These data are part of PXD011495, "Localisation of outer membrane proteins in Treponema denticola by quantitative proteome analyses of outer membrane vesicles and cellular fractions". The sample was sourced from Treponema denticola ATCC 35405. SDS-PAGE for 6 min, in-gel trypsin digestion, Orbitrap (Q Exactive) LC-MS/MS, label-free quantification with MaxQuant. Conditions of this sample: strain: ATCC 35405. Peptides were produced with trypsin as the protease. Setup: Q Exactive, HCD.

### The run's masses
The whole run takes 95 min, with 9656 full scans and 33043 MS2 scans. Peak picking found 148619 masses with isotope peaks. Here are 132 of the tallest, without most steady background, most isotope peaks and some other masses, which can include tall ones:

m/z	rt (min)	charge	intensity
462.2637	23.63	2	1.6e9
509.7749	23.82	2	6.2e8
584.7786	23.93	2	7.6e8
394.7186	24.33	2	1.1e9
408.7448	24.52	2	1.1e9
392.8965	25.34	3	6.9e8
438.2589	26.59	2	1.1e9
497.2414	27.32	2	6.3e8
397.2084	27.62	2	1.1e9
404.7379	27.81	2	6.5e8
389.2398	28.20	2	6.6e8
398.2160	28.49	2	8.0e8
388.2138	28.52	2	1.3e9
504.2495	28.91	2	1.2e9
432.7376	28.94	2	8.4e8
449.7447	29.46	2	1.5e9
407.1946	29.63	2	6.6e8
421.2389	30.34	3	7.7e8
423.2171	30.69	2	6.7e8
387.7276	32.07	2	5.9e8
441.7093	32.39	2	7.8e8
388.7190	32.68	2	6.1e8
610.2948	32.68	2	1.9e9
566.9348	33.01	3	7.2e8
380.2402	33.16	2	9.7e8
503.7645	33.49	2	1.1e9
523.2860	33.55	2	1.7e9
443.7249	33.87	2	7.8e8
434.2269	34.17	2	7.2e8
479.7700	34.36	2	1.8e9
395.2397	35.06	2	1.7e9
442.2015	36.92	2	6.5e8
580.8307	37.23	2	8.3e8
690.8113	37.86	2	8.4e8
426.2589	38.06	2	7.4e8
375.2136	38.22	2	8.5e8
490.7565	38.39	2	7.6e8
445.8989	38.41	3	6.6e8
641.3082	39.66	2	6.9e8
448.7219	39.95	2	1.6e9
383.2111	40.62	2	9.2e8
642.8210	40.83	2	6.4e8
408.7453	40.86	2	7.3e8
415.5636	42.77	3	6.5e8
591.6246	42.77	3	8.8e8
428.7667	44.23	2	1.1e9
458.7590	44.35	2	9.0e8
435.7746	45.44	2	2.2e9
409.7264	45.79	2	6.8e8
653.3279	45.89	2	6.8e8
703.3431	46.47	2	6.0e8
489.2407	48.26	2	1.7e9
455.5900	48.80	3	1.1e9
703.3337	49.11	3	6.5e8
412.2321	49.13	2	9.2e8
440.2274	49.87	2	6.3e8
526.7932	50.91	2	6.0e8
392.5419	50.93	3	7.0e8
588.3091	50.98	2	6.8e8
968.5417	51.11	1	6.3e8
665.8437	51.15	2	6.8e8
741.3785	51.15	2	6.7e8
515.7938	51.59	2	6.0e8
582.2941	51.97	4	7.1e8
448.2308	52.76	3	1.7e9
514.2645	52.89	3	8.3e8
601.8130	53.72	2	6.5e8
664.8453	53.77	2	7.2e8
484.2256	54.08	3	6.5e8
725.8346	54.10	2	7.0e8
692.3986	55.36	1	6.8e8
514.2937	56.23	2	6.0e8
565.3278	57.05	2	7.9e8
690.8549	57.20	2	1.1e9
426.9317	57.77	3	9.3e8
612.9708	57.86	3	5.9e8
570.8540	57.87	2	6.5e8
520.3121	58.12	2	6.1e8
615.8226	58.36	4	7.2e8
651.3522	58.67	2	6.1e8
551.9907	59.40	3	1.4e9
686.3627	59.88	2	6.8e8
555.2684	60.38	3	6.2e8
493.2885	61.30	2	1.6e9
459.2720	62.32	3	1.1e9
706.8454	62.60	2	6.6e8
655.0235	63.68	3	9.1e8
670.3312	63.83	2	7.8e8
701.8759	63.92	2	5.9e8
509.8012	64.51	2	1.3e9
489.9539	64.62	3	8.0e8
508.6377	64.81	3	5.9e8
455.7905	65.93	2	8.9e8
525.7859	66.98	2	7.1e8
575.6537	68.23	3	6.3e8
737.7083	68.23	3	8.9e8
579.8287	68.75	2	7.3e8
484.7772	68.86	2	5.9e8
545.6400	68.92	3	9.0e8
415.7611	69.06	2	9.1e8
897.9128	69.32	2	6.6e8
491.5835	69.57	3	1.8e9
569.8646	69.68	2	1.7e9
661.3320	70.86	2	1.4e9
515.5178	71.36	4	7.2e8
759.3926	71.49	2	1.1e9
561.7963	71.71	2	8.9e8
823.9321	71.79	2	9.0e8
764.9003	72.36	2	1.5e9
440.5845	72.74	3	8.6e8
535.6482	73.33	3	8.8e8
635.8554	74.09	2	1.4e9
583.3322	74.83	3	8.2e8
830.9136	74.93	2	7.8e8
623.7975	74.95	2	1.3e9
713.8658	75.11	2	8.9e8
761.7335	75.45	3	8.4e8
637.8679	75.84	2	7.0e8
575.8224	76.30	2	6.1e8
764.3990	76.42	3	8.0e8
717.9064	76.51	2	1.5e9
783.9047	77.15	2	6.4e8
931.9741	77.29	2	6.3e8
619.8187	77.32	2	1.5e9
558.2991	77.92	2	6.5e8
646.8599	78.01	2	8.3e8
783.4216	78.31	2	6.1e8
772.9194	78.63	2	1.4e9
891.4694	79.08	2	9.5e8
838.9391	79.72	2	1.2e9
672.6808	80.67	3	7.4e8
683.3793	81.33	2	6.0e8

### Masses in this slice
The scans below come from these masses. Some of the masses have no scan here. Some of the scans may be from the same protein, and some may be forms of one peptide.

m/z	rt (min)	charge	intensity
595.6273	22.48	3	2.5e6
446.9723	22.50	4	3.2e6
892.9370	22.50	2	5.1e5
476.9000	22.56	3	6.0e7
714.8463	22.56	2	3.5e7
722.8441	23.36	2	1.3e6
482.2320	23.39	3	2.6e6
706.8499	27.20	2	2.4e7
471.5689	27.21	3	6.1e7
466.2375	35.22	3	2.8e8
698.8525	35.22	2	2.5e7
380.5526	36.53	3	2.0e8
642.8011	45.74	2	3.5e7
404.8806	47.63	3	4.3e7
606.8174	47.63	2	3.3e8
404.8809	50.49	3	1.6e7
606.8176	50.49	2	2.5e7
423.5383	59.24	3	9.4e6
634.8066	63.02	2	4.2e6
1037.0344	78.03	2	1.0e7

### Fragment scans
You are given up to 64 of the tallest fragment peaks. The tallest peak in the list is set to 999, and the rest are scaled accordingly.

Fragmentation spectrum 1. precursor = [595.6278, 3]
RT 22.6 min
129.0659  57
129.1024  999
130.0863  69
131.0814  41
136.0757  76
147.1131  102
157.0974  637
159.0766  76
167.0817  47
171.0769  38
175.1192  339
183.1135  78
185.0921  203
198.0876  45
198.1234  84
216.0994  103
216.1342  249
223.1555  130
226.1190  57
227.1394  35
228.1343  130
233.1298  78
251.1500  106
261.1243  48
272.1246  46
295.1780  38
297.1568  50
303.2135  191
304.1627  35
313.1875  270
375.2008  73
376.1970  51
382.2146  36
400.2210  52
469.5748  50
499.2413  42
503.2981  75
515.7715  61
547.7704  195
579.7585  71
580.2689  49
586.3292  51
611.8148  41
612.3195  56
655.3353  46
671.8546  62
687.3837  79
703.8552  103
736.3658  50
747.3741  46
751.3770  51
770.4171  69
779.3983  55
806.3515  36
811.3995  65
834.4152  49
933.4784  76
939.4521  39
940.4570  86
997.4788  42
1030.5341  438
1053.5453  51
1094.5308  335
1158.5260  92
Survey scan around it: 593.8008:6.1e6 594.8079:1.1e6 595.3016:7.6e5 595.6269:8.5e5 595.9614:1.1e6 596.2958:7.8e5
Marked peaks: {"175.1192": "y1 +R", "304.1627": "y2 +E", "375.2008": "y3 +A", "503.2981": "y4 +K", "751.3770": "y6 +TM(ox)", "376.1970": "y6++", "1158.5260": "y9 +PYM(ox)", "579.7585": "y9++", "157.0974": "b2 +VG", "228.1343": "b3 +A", "499.2413": "b6 +SPS", "586.3292": "y5-CH4SO", "687.3837": "y6-CH4SO", "834.4152": "y7-CH4SO", "997.4788": "y8-CH4SO", "1094.5308": "y9-CH4SO", "547.7704": "y9-CH4SO++", "297.1568": "b4-H2O", "129.1024": "a2", "198.0876": "int. GAS-H2O", "216.0994": "int. GAS", "272.1246": "int. SPS", "295.1780": "int. PSK-H2O", "313.1875": "int. PSK", "400.2210": "int. SPSK", "136.0757": "imm. Y"}
Rank 1: VGASPSKPYM(ox)TM(ox)KAER 99%
From: Outer membrane hemin-binding protein A (TDE_2056, Q73L10)

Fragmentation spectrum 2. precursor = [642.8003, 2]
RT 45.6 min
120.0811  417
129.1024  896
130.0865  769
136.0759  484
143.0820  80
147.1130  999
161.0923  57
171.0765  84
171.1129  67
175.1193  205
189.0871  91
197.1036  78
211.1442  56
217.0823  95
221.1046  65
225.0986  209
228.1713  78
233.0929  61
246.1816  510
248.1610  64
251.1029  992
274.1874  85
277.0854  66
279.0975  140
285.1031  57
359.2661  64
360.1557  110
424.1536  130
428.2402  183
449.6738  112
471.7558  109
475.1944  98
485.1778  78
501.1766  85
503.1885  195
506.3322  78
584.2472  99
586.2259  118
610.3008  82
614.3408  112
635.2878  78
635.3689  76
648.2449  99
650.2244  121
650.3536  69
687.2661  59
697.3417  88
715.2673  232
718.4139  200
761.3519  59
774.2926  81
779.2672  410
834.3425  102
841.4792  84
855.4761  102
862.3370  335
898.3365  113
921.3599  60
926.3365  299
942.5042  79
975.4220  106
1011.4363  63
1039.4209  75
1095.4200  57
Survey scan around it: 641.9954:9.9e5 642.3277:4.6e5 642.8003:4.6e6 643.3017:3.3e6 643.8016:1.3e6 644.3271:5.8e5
Marked peaks: {"147.1130": "y1 +K", "246.1816": "y2 +V", "359.2661": "y3 +I", "506.3322": "y4 +F", "279.0975": "b2 +DY", "503.1885": "b4 +SH", "650.2244": "b5 +M(ox)", "779.2672": "b6 +E", "926.3365": "b7 +F", "1039.4209": "b8 +I", "129.1024": "y1-H2O", "130.0865": "y1-NH3", "228.1713": "y2-H2O", "718.4139": "y6-CH4SO", "855.4761": "y7-CH4SO", "942.5042": "y8-CH4SO", "485.1778": "b4-H2O", "586.2259": "b5-CH4SO", "715.2673": "b6-CH4SO", "862.3370": "b7-CH4SO", "975.4220": "b8-CH4SO", "251.1029": "a2", "475.1944": "a4", "898.3365": "a7", "197.1036": "int. SH-CO", "225.0986": "int. SH", "277.0854": "int. M(ox)E", "285.1031": "int. HM(ox)", "424.1536": "int. M(ox)EF", "501.1766": "int. SHM(ox)E", "120.0811": "imm. F", "136.0759": "imm. Y"}
Rank 1: DYSHM(ox)EFIVK 99%
From: Outer membrane hemin-binding protein A (TDE_2056, Q73L10)

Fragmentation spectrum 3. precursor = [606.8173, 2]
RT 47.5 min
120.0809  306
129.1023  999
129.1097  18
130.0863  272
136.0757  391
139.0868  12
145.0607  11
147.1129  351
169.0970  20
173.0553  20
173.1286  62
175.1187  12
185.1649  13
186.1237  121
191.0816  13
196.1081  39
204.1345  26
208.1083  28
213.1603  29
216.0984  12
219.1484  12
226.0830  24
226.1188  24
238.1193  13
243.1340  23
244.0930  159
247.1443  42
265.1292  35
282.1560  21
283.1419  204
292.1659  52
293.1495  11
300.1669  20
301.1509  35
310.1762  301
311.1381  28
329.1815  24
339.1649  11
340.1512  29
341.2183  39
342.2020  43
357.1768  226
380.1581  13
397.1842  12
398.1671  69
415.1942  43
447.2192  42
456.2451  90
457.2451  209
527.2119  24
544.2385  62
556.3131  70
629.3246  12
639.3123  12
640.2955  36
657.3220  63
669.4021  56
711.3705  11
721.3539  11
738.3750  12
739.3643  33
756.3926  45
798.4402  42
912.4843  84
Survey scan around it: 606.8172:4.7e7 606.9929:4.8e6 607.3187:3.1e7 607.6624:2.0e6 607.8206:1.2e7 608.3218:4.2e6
Marked peaks: {"147.1129": "y1 +K", "310.1762": "y2 +Y", "457.2451": "y3 +F", "556.3131": "y4 +V", "669.4021": "y5 +L", "798.4402": "y6 +E", "912.4843": "y7 +N", "173.0553": "b2 +DG", "301.1509": "b3 +K", "415.1942": "b4 +N", "544.2385": "b5 +E", "657.3220": "b6 +L", "756.3926": "b7 +V", "129.1023": "y1-H2O", "130.0863": "y1-NH3", "292.1659": "y2-H2O", "293.1495": "y2-NH3", "283.1419": "b3-H2O", "397.1842": "b4-H2O", "398.1671": "b4-NH3", "527.2119": "b5-NH3", "639.3123": "b6-H2O", "640.2955": "b6-NH3", "738.3750": "b7-H2O", "739.3643": "b7-NH3", "145.0607": "a2", "629.3246": "a6", "185.1649": "int. LV-CO", "186.1237": "int. GK", "213.1603": "int. LV", "216.0984": "int. NE-CO", "219.1484": "int. VF-CO", "226.0830": "int. NE-H2O", "243.1340": "int. EL", "244.0930": "int. NE", "247.1443": "int. VF", "300.1669": "int. GKN", "311.1381": "int. FY", "339.1649": "int. NEL-H2O", "342.2020": "int. ELV", "357.1768": "int. NEL", "456.2451": "int. NELV", "120.0809": "imm. F", "136.0757": "imm. Y"}
Rank 1: DGKNELVFYK 99%
From: Outer membrane hemin-binding protein A (TDE_2056, Q73L10)

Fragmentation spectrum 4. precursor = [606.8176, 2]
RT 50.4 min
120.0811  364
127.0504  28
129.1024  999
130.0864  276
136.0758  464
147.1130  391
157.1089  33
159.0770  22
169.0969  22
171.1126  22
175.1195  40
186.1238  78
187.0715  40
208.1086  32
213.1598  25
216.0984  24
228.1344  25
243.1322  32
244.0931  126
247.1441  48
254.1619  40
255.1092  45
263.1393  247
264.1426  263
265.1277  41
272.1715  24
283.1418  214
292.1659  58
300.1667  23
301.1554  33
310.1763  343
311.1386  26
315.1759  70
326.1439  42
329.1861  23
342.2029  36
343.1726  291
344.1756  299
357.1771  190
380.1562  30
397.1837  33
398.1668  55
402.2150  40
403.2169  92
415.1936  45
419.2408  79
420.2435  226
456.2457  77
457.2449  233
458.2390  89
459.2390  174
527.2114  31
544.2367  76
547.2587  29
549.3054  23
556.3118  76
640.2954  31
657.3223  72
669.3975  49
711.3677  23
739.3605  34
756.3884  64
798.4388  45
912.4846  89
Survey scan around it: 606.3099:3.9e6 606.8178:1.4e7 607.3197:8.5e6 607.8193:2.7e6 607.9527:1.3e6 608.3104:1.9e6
The same precursor as scan 3, but 3 min later. Recurring here: that scan's b7, y1, y2, y3, y4, y5, y6 and y7.
Marked peaks: {"147.1130": "y1 +K", "310.1763": "y2 +Y", "457.2449": "y3 +F", "556.3118": "y4 +V", "669.3975": "y5 +L", "798.4388": "y6 +E", "912.4846": "y7 +N", "549.3054": "y9++ +GK", "415.1936": "b4", "544.2367": "b5 +E", "657.3223": "b6 +L", "756.3884": "b7 +V", "129.1024": "y1-H2O", "130.0864": "y1-NH3", "292.1659": "y2-H2O", "283.1418": "b3-H2O", "397.1837": "b4-H2O", "398.1668": "b4-NH3", "527.2114": "b5-NH3", "640.2954": "b6-NH3", "739.3605": "b7-NH3", "186.1238": "int. GK", "213.1598": "int. LV", "216.0984": "int. NE-CO", "243.1322": "int. EL", "244.0931": "int. NE", "247.1441": "int. VF", "300.1667": "int. GKN", "311.1386": "int. FY", "342.2029": "int. ELV", "357.1771": "int. NEL", "456.2457": "int. NELV", "120.0811": "imm. F", "136.0758": "imm. Y"}
Rank 1: DGKNELVFYK 99%
From: Outer membrane hemin-binding protein A (TDE_2056, Q73L10)

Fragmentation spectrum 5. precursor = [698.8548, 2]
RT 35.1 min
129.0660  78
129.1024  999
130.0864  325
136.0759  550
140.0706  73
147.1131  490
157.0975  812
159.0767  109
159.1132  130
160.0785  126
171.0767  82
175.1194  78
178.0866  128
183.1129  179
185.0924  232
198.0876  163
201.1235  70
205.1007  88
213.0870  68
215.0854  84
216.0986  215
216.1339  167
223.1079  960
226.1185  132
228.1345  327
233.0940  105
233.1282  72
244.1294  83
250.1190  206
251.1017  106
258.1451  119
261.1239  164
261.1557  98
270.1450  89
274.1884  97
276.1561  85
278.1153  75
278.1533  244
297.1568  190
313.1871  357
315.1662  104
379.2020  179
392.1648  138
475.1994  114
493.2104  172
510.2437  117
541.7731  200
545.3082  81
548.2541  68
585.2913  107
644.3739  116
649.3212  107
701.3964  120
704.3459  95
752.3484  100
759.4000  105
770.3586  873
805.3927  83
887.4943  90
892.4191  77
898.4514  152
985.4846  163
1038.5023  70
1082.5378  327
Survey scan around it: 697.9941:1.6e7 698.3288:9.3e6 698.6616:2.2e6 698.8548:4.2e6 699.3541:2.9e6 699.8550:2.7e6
Compared with scan 1, this peptide measures about 388.17 Da lighter. The peaks in common include that scan's b2 and b3. Shifted by that mass: that scan's y9 to 770.3586 (y6 here).
Marked peaks: {"147.1131": "y1 +K", "278.1533": "y2 +M", "379.2020": "y3 +T", "510.2437": "y4 +M", "770.3586": "y6 +PY", "898.4514": "y7 +K", "985.4846": "y8 +S", "1082.5378": "y9 +P", "541.7731": "y9++", "585.2913": "y10++ +S", "649.3212": "y12++ +GA", "157.0975": "b2 +VG", "228.1345": "b3 +A", "315.1662": "b4 +S", "130.0864": "y1-NH3", "261.1239": "y2-NH3", "493.2104": "y4-NH3", "752.3484": "y6-H2O", "297.1568": "b4-H2O", "129.1024": "a2", "129.0660": "int. GA", "159.0767": "int. AS", "185.0924": "int. SP", "198.0876": "int. GAS-H2O", "205.1007": "int. MT-CO", "215.0854": "int. MT-H2O", "216.0986": "int. GAS", "216.1339": "int. SK", "233.0940": "int. MT", "313.1871": "int. PSK", "392.1648": "int. PYM", "704.3459": "int. PSKPYM", "136.0759": "imm. Y"}
Rank 1: VGASPSKPYMTMK 99%
From: Outer membrane hemin-binding protein A (TDE_2056, Q73L10)

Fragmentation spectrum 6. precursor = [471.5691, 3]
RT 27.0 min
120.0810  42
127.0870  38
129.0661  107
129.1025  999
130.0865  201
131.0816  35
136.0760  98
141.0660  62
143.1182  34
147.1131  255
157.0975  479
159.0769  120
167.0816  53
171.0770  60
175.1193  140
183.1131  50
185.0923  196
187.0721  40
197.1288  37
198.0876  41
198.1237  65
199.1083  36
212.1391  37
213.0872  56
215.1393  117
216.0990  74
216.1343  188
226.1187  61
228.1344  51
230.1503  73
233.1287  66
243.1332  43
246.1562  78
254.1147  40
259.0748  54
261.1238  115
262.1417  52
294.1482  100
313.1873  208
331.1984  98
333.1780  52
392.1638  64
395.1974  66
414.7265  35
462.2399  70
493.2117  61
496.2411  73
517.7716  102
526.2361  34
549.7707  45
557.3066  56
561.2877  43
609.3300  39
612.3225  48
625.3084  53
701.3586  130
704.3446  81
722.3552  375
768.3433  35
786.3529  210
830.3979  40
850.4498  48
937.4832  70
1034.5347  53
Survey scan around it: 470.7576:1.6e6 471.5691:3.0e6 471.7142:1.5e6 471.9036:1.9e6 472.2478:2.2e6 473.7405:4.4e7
Relative to scan 5, this peptide measures about 15.99 Da heavier. The peaks in common include that scan's b2, b3 and y1. Shifted by that mass, divided by the ion's charge: that scan's y2 to 294.1482, y3 to 395.1974, y4 to 526.2361, y6 to 786.3529, y9++ to 549.7707.
Marked peaks: {"147.1131": "y1 +K", "294.1482": "y2 +M(ox)", "395.1974": "y3 +T", "526.2361": "y4 +M", "786.3529": "y6 +PY", "549.7707": "y9++ +PSK", "157.0975": "b2 +VG", "228.1344": "b3 +A", "130.0865": "y1-NH3", "230.1503": "y2-CH4SO", "331.1984": "y3-CH4SO", "462.2399": "y4-CH4SO", "722.3552": "y6-CH4SO", "768.3433": "y6-H2O", "850.4498": "y7-CH4SO", "937.4832": "y8-CH4SO", "1034.5347": "y9-CH4SO", "517.7716": "y9-CH4SO++", "609.3300": "b7-H2O", "129.1025": "a2", "198.0876": "int. GAS-H2O", "216.0990": "int. GAS", "313.1873": "int. PSK", "392.1638": "int. PYM", "493.2117": "int. PYMT", "704.3446": "int. PSKPYM", "136.0760": "imm. Y"}
Rank 1: VGASPSKPYMTM(ox)K 98%
From: Outer membrane hemin-binding protein A (TDE_2056, Q73L10)

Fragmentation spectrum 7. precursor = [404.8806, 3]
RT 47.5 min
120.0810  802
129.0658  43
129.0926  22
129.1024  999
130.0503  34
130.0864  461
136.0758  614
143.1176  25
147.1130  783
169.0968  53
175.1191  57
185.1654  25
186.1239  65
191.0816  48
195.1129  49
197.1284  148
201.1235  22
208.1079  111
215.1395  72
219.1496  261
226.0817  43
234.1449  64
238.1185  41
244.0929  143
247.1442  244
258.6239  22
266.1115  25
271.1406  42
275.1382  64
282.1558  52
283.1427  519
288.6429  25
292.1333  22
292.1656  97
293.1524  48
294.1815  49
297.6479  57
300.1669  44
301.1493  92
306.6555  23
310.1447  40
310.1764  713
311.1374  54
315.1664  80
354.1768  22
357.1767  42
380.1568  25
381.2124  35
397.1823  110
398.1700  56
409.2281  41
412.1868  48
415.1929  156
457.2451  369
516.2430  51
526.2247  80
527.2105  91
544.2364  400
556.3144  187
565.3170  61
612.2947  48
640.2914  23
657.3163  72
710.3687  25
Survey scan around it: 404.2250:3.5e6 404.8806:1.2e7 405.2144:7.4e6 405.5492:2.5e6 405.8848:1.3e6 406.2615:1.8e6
The same neutral mass as scan 3, at another charge and at about the same time. Shared peaks include that scan's b3, b4, b5, b6, y1, y2, y3 and y4.
Marked peaks: {"147.1130": "y1 +K", "310.1764": "y2 +Y", "457.2451": "y3 +F", "556.3144": "y4 +V", "301.1493": "b3 +DGK", "415.1929": "b4 +N", "544.2364": "b5 +E", "657.3163": "b6 +L", "129.1024": "y1-H2O", "130.0864": "y1-NH3", "292.1656": "y2-H2O", "293.1524": "y2-NH3", "283.1427": "b3-H2O", "397.1823": "b4-H2O", "398.1700": "b4-NH3", "526.2247": "b5-H2O", "527.2105": "b5-NH3", "640.2914": "b6-NH3", "516.2430": "a5", "186.1239": "int. GK", "219.1496": "int. VF-CO", "226.0817": "int. NE-H2O", "244.0929": "int. NE", "247.1442": "int. VF", "300.1669": "int. GKN", "311.1374": "int. FY", "357.1767": "int. NEL", "120.0810": "imm. F", "136.0758": "imm. Y"}
Rank 1: DGKNELVFYK 99%
From: Outer membrane hemin-binding protein A (TDE_2056, Q73L10)

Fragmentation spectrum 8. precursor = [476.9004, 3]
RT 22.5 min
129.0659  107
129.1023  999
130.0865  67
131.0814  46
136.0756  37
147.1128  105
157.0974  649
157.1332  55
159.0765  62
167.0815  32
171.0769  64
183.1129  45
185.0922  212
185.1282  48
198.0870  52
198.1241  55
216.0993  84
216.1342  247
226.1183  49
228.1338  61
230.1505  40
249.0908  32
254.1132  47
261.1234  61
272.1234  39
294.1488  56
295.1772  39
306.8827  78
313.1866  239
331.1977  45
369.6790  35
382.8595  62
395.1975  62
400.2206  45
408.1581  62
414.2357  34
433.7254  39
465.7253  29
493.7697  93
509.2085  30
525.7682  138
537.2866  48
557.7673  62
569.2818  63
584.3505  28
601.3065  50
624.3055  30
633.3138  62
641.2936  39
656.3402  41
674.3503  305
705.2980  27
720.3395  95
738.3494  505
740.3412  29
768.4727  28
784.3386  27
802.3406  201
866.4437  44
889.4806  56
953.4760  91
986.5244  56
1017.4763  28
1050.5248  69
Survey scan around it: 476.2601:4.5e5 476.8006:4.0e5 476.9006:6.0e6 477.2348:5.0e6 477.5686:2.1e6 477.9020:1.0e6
Relative to scan 6, the neutral mass is about 15.99 Da heavier. Recurring here: scan 6's b2, b3, y1, y2 and y3. Moved by the same mass, divided by the ion's charge: scan 6's y6 to 802.3406, y9++ to 557.7673.
Marked peaks: {"147.1128": "y1 +K", "294.1488": "y2 +M(ox)", "395.1975": "y3 +T", "705.2980": "y5 +YM(ox)", "802.3406": "y6 +P", "465.7253": "y7++ +K", "1017.4763": "y8 +S", "557.7673": "y9++ +P", "157.0974": "b2 +VG", "228.1338": "b3 +A", "130.0865": "y1-NH3", "230.1505": "y2-CH4SO", "331.1977": "y3-CH4SO", "641.2936": "y5-CH4SO", "738.3494": "y6-CH4SO", "784.3386": "y6-H2O", "866.4437": "y7-CH4SO", "433.7254": "y7-CH4SO++", "953.4760": "y8-CH4SO", "1050.5248": "y9-CH4SO", "525.7682": "y9-CH4SO++", "129.1023": "a2", "198.0870": "int. GAS-H2O", "216.0993": "int. GAS", "254.1132": "int. SPS-H2O", "272.1234": "int. SPS", "295.1772": "int. PSK-H2O", "313.1866": "int. PSK", "400.2206": "int. SPSK", "408.1581": "int. PYM(ox)", "509.2085": "int. PYM(ox)T", "720.3395": "int. PSKPYM(ox)", "136.0756": "imm. Y"}
Rank 1: VGASPSKPYM(ox)TM(ox)K 99%
From: Outer membrane hemin-binding protein A (TDE_2056, Q73L10)

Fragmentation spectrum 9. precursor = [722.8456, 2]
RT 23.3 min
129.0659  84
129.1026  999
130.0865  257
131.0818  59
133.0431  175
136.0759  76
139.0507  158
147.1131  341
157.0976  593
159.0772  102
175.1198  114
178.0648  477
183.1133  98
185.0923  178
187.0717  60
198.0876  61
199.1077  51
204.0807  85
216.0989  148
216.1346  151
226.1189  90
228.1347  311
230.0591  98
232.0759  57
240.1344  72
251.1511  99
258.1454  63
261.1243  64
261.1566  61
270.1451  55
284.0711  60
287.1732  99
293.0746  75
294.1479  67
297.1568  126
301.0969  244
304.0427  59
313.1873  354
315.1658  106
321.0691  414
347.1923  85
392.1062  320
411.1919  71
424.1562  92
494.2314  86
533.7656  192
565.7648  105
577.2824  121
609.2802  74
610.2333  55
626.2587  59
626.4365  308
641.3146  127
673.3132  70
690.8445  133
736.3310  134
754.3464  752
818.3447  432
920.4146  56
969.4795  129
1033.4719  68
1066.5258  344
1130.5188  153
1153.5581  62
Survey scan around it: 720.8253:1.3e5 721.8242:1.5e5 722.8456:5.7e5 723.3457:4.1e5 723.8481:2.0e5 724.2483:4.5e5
Relative to scan 8, the neutral mass is about 16.00 Da heavier. Shared peaks include that scan's b2, b3 and y1. Moved by the same mass, divided by the ion's charge: that scan's y3 to 411.1919, y6 to 818.3447, y8 to 1033.4719, y9++ to 565.7648.
Marked peaks: {"147.1131": "y1 +K", "411.1919": "y3 +TM(diox)", "818.3447": "y6 +PYM(ox)", "1033.4719": "y8 +SK", "1130.5188": "y9 +P", "565.7648": "y9++", "609.2802": "y10++ +S", "673.3132": "y12++ +GA", "157.0976": "b2 +VG", "228.1347": "b3 +A", "315.1658": "b4 +S", "130.0865": "y1-NH3", "494.2314": "y4-CH4SO", "754.3464": "y6-CH4SO", "969.4795": "y8-CH4SO", "1066.5258": "y9-CH4SO", "533.7656": "y9-CH4SO++", "1153.5581": "y10-CH4SO", "577.2824": "y10-CH4SO++", "641.3146": "y12-CH4SO++", "297.1568": "b4-H2O", "129.1026": "a2", "287.1732": "a4", "690.8445": "parent-CH4SO++", "198.0876": "int. GAS-H2O", "216.0989": "int. GAS", "313.1873": "int. PSK", "136.0759": "imm. Y"}
Rank 1: VGASPSKPYM(ox)TM(diox)K 85%
From: Outer membrane hemin-binding protein A (TDE_2056, Q73L10)

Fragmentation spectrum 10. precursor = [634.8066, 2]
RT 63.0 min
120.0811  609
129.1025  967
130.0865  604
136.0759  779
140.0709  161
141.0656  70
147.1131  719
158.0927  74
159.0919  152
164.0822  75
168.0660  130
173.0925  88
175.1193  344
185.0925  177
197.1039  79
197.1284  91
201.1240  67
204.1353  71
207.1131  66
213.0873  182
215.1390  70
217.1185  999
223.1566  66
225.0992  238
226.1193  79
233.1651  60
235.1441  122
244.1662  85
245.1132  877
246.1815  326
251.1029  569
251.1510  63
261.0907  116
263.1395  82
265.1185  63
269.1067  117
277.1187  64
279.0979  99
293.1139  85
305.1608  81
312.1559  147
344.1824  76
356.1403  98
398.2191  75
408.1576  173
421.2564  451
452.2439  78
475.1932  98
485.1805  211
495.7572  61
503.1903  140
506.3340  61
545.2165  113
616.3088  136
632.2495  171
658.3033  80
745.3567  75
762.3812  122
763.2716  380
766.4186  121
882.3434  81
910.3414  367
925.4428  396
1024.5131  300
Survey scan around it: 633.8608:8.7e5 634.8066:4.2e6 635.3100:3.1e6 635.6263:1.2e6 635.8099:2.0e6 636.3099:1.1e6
Against scan 2, the neutral mass is about 15.99 Da lighter. The peaks in common include that scan's b2, b4, y1, y2 and y4. Moved by the same mass: that scan's b6 to 763.2716, b7 to 910.3414.
Marked peaks: {"147.1131": "y1 +K", "246.1815": "y2 +V", "506.3340": "y4 +FI", "766.4186": "y6 +ME", "452.2439": "y7++ +H", "495.7572": "y8++ +S", "279.0979": "b2 +DY", "503.1903": "b4 +SH", "763.2716": "b6 +ME", "910.3414": "b7 +F", "129.1025": "y1-H2O", "130.0865": "y1-NH3", "261.0907": "b2-H2O", "485.1805": "b4-H2O", "251.1029": "a2", "475.1932": "a4", "882.3434": "a7", "356.1403": "int. SHM", "408.1576": "int. MEF", "545.2165": "int. HMEF", "120.0811": "imm. F", "136.0759": "imm. Y"}
Rank 1: DYSHMEFIVK 99%
From: Outer membrane hemin-binding protein A (TDE_2056, Q73L10)

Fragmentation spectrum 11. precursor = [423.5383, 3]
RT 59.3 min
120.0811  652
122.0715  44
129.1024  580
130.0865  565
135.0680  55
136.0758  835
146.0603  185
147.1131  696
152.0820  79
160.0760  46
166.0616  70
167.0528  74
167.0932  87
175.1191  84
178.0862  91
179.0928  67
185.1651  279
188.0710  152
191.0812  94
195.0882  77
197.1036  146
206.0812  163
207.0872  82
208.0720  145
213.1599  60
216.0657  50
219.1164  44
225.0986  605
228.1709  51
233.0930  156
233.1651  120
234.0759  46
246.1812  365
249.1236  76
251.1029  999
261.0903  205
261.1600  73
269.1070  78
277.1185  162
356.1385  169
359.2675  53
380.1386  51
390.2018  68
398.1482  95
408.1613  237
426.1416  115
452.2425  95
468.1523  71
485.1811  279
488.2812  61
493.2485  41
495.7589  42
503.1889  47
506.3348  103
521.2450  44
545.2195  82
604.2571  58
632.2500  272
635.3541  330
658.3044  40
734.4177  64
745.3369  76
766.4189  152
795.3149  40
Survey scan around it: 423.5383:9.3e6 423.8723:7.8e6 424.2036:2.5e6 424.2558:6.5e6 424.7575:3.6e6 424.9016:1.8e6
Same neutral mass as scan 10, in a different charge state, but 4 min earlier. Shared peaks include scan 10's b4, y1, y2, y4, y6, y7++ and y8++.
Marked peaks: {"147.1131": "y1 +K", "246.1812": "y2 +V", "359.2675": "y3 +I", "506.3348": "y4 +F", "766.4189": "y6 +ME", "452.2425": "y7++ +H", "495.7589": "y8++ +S", "503.1889": "b4", "129.1024": "y1-H2O", "130.0865": "y1-NH3", "228.1709": "y2-H2O", "261.0903": "b2-H2O", "485.1811": "b4-H2O", "251.1029": "a2", "185.1651": "int. IV-CO", "197.1036": "int. SH-CO", "207.0872": "int. SH-H2O", "213.1599": "int. IV", "225.0986": "int. SH", "233.1651": "int. FI-CO", "249.1236": "int. EF-CO", "261.1600": "int. FI", "269.1070": "int. HM", "277.1185": "int. EF", "356.1385": "int. SHM", "380.1386": "int. HME-H2O", "390.2018": "int. EFI", "398.1482": "int. HME", "408.1613": "int. MEF", "521.2450": "int. MEFI", "545.2195": "int. HMEF", "120.0811": "imm. F", "136.0758": "imm. Y"}
Rank 1: DYSHMEFIVK 99%
From: Outer membrane hemin-binding protein A (TDE_2056, Q73L10)

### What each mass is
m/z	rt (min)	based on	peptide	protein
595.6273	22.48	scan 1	VGASPSKPYM(ox)TM(ox)KAER	Outer membrane hemin-binding protein A (Q73L10)
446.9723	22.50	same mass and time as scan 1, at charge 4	VGASPSKPYM(ox)TM(ox)KAER	Outer membrane hemin-binding protein A (Q73L10)
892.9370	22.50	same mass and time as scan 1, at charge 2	VGASPSKPYM(ox)TM(ox)KAER	Outer membrane hemin-binding protein A (Q73L10)
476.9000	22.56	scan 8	VGASPSKPYM(ox)TM(ox)K	Outer membrane hemin-binding protein A (Q73L10)
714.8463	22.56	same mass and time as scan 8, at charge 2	VGASPSKPYM(ox)TM(ox)K	Outer membrane hemin-binding protein A (Q73L10)
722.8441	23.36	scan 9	VGASPSKPYM(ox)TM(diox)K	Outer membrane hemin-binding protein A (Q73L10)
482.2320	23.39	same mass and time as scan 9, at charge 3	VGASPSKPYM(ox)TM(diox)K	Outer membrane hemin-binding protein A (Q73L10)
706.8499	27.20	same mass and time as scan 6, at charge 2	VGASPSKPYMTM(ox)K	Outer membrane hemin-binding protein A (Q73L10)
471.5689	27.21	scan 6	VGASPSKPYMTM(ox)K	Outer membrane hemin-binding protein A (Q73L10)
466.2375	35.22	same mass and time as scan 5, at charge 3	VGASPSKPYMTMK	Outer membrane hemin-binding protein A (Q73L10)
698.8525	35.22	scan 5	VGASPSKPYMTMK	Outer membrane hemin-binding protein A (Q73L10)
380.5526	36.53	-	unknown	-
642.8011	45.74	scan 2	DYSHM(ox)EFIVK	Outer membrane hemin-binding protein A (Q73L10)
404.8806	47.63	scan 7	DGKNELVFYK	Outer membrane hemin-binding protein A (Q73L10)
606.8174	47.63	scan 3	DGKNELVFYK	Outer membrane hemin-binding protein A (Q73L10)
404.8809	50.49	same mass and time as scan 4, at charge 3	DGKNELVFYK	Outer membrane hemin-binding protein A (Q73L10)
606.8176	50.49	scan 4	DGKNELVFYK	Outer membrane hemin-binding protein A (Q73L10)
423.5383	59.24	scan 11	DYSHMEFIVK	Outer membrane hemin-binding protein A (Q73L10)
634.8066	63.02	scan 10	DYSHMEFIVK	Outer membrane hemin-binding protein A (Q73L10)
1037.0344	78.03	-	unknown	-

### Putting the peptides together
- Scans 1, 2, 3, 4, 5, 6, 7, 8, 9, 10 and 11: 4 peptides of Outer membrane hemin-binding protein A (TDE_2056, Q73L10). These scans cover residues 283-302 and 315-330 of its 403 residues.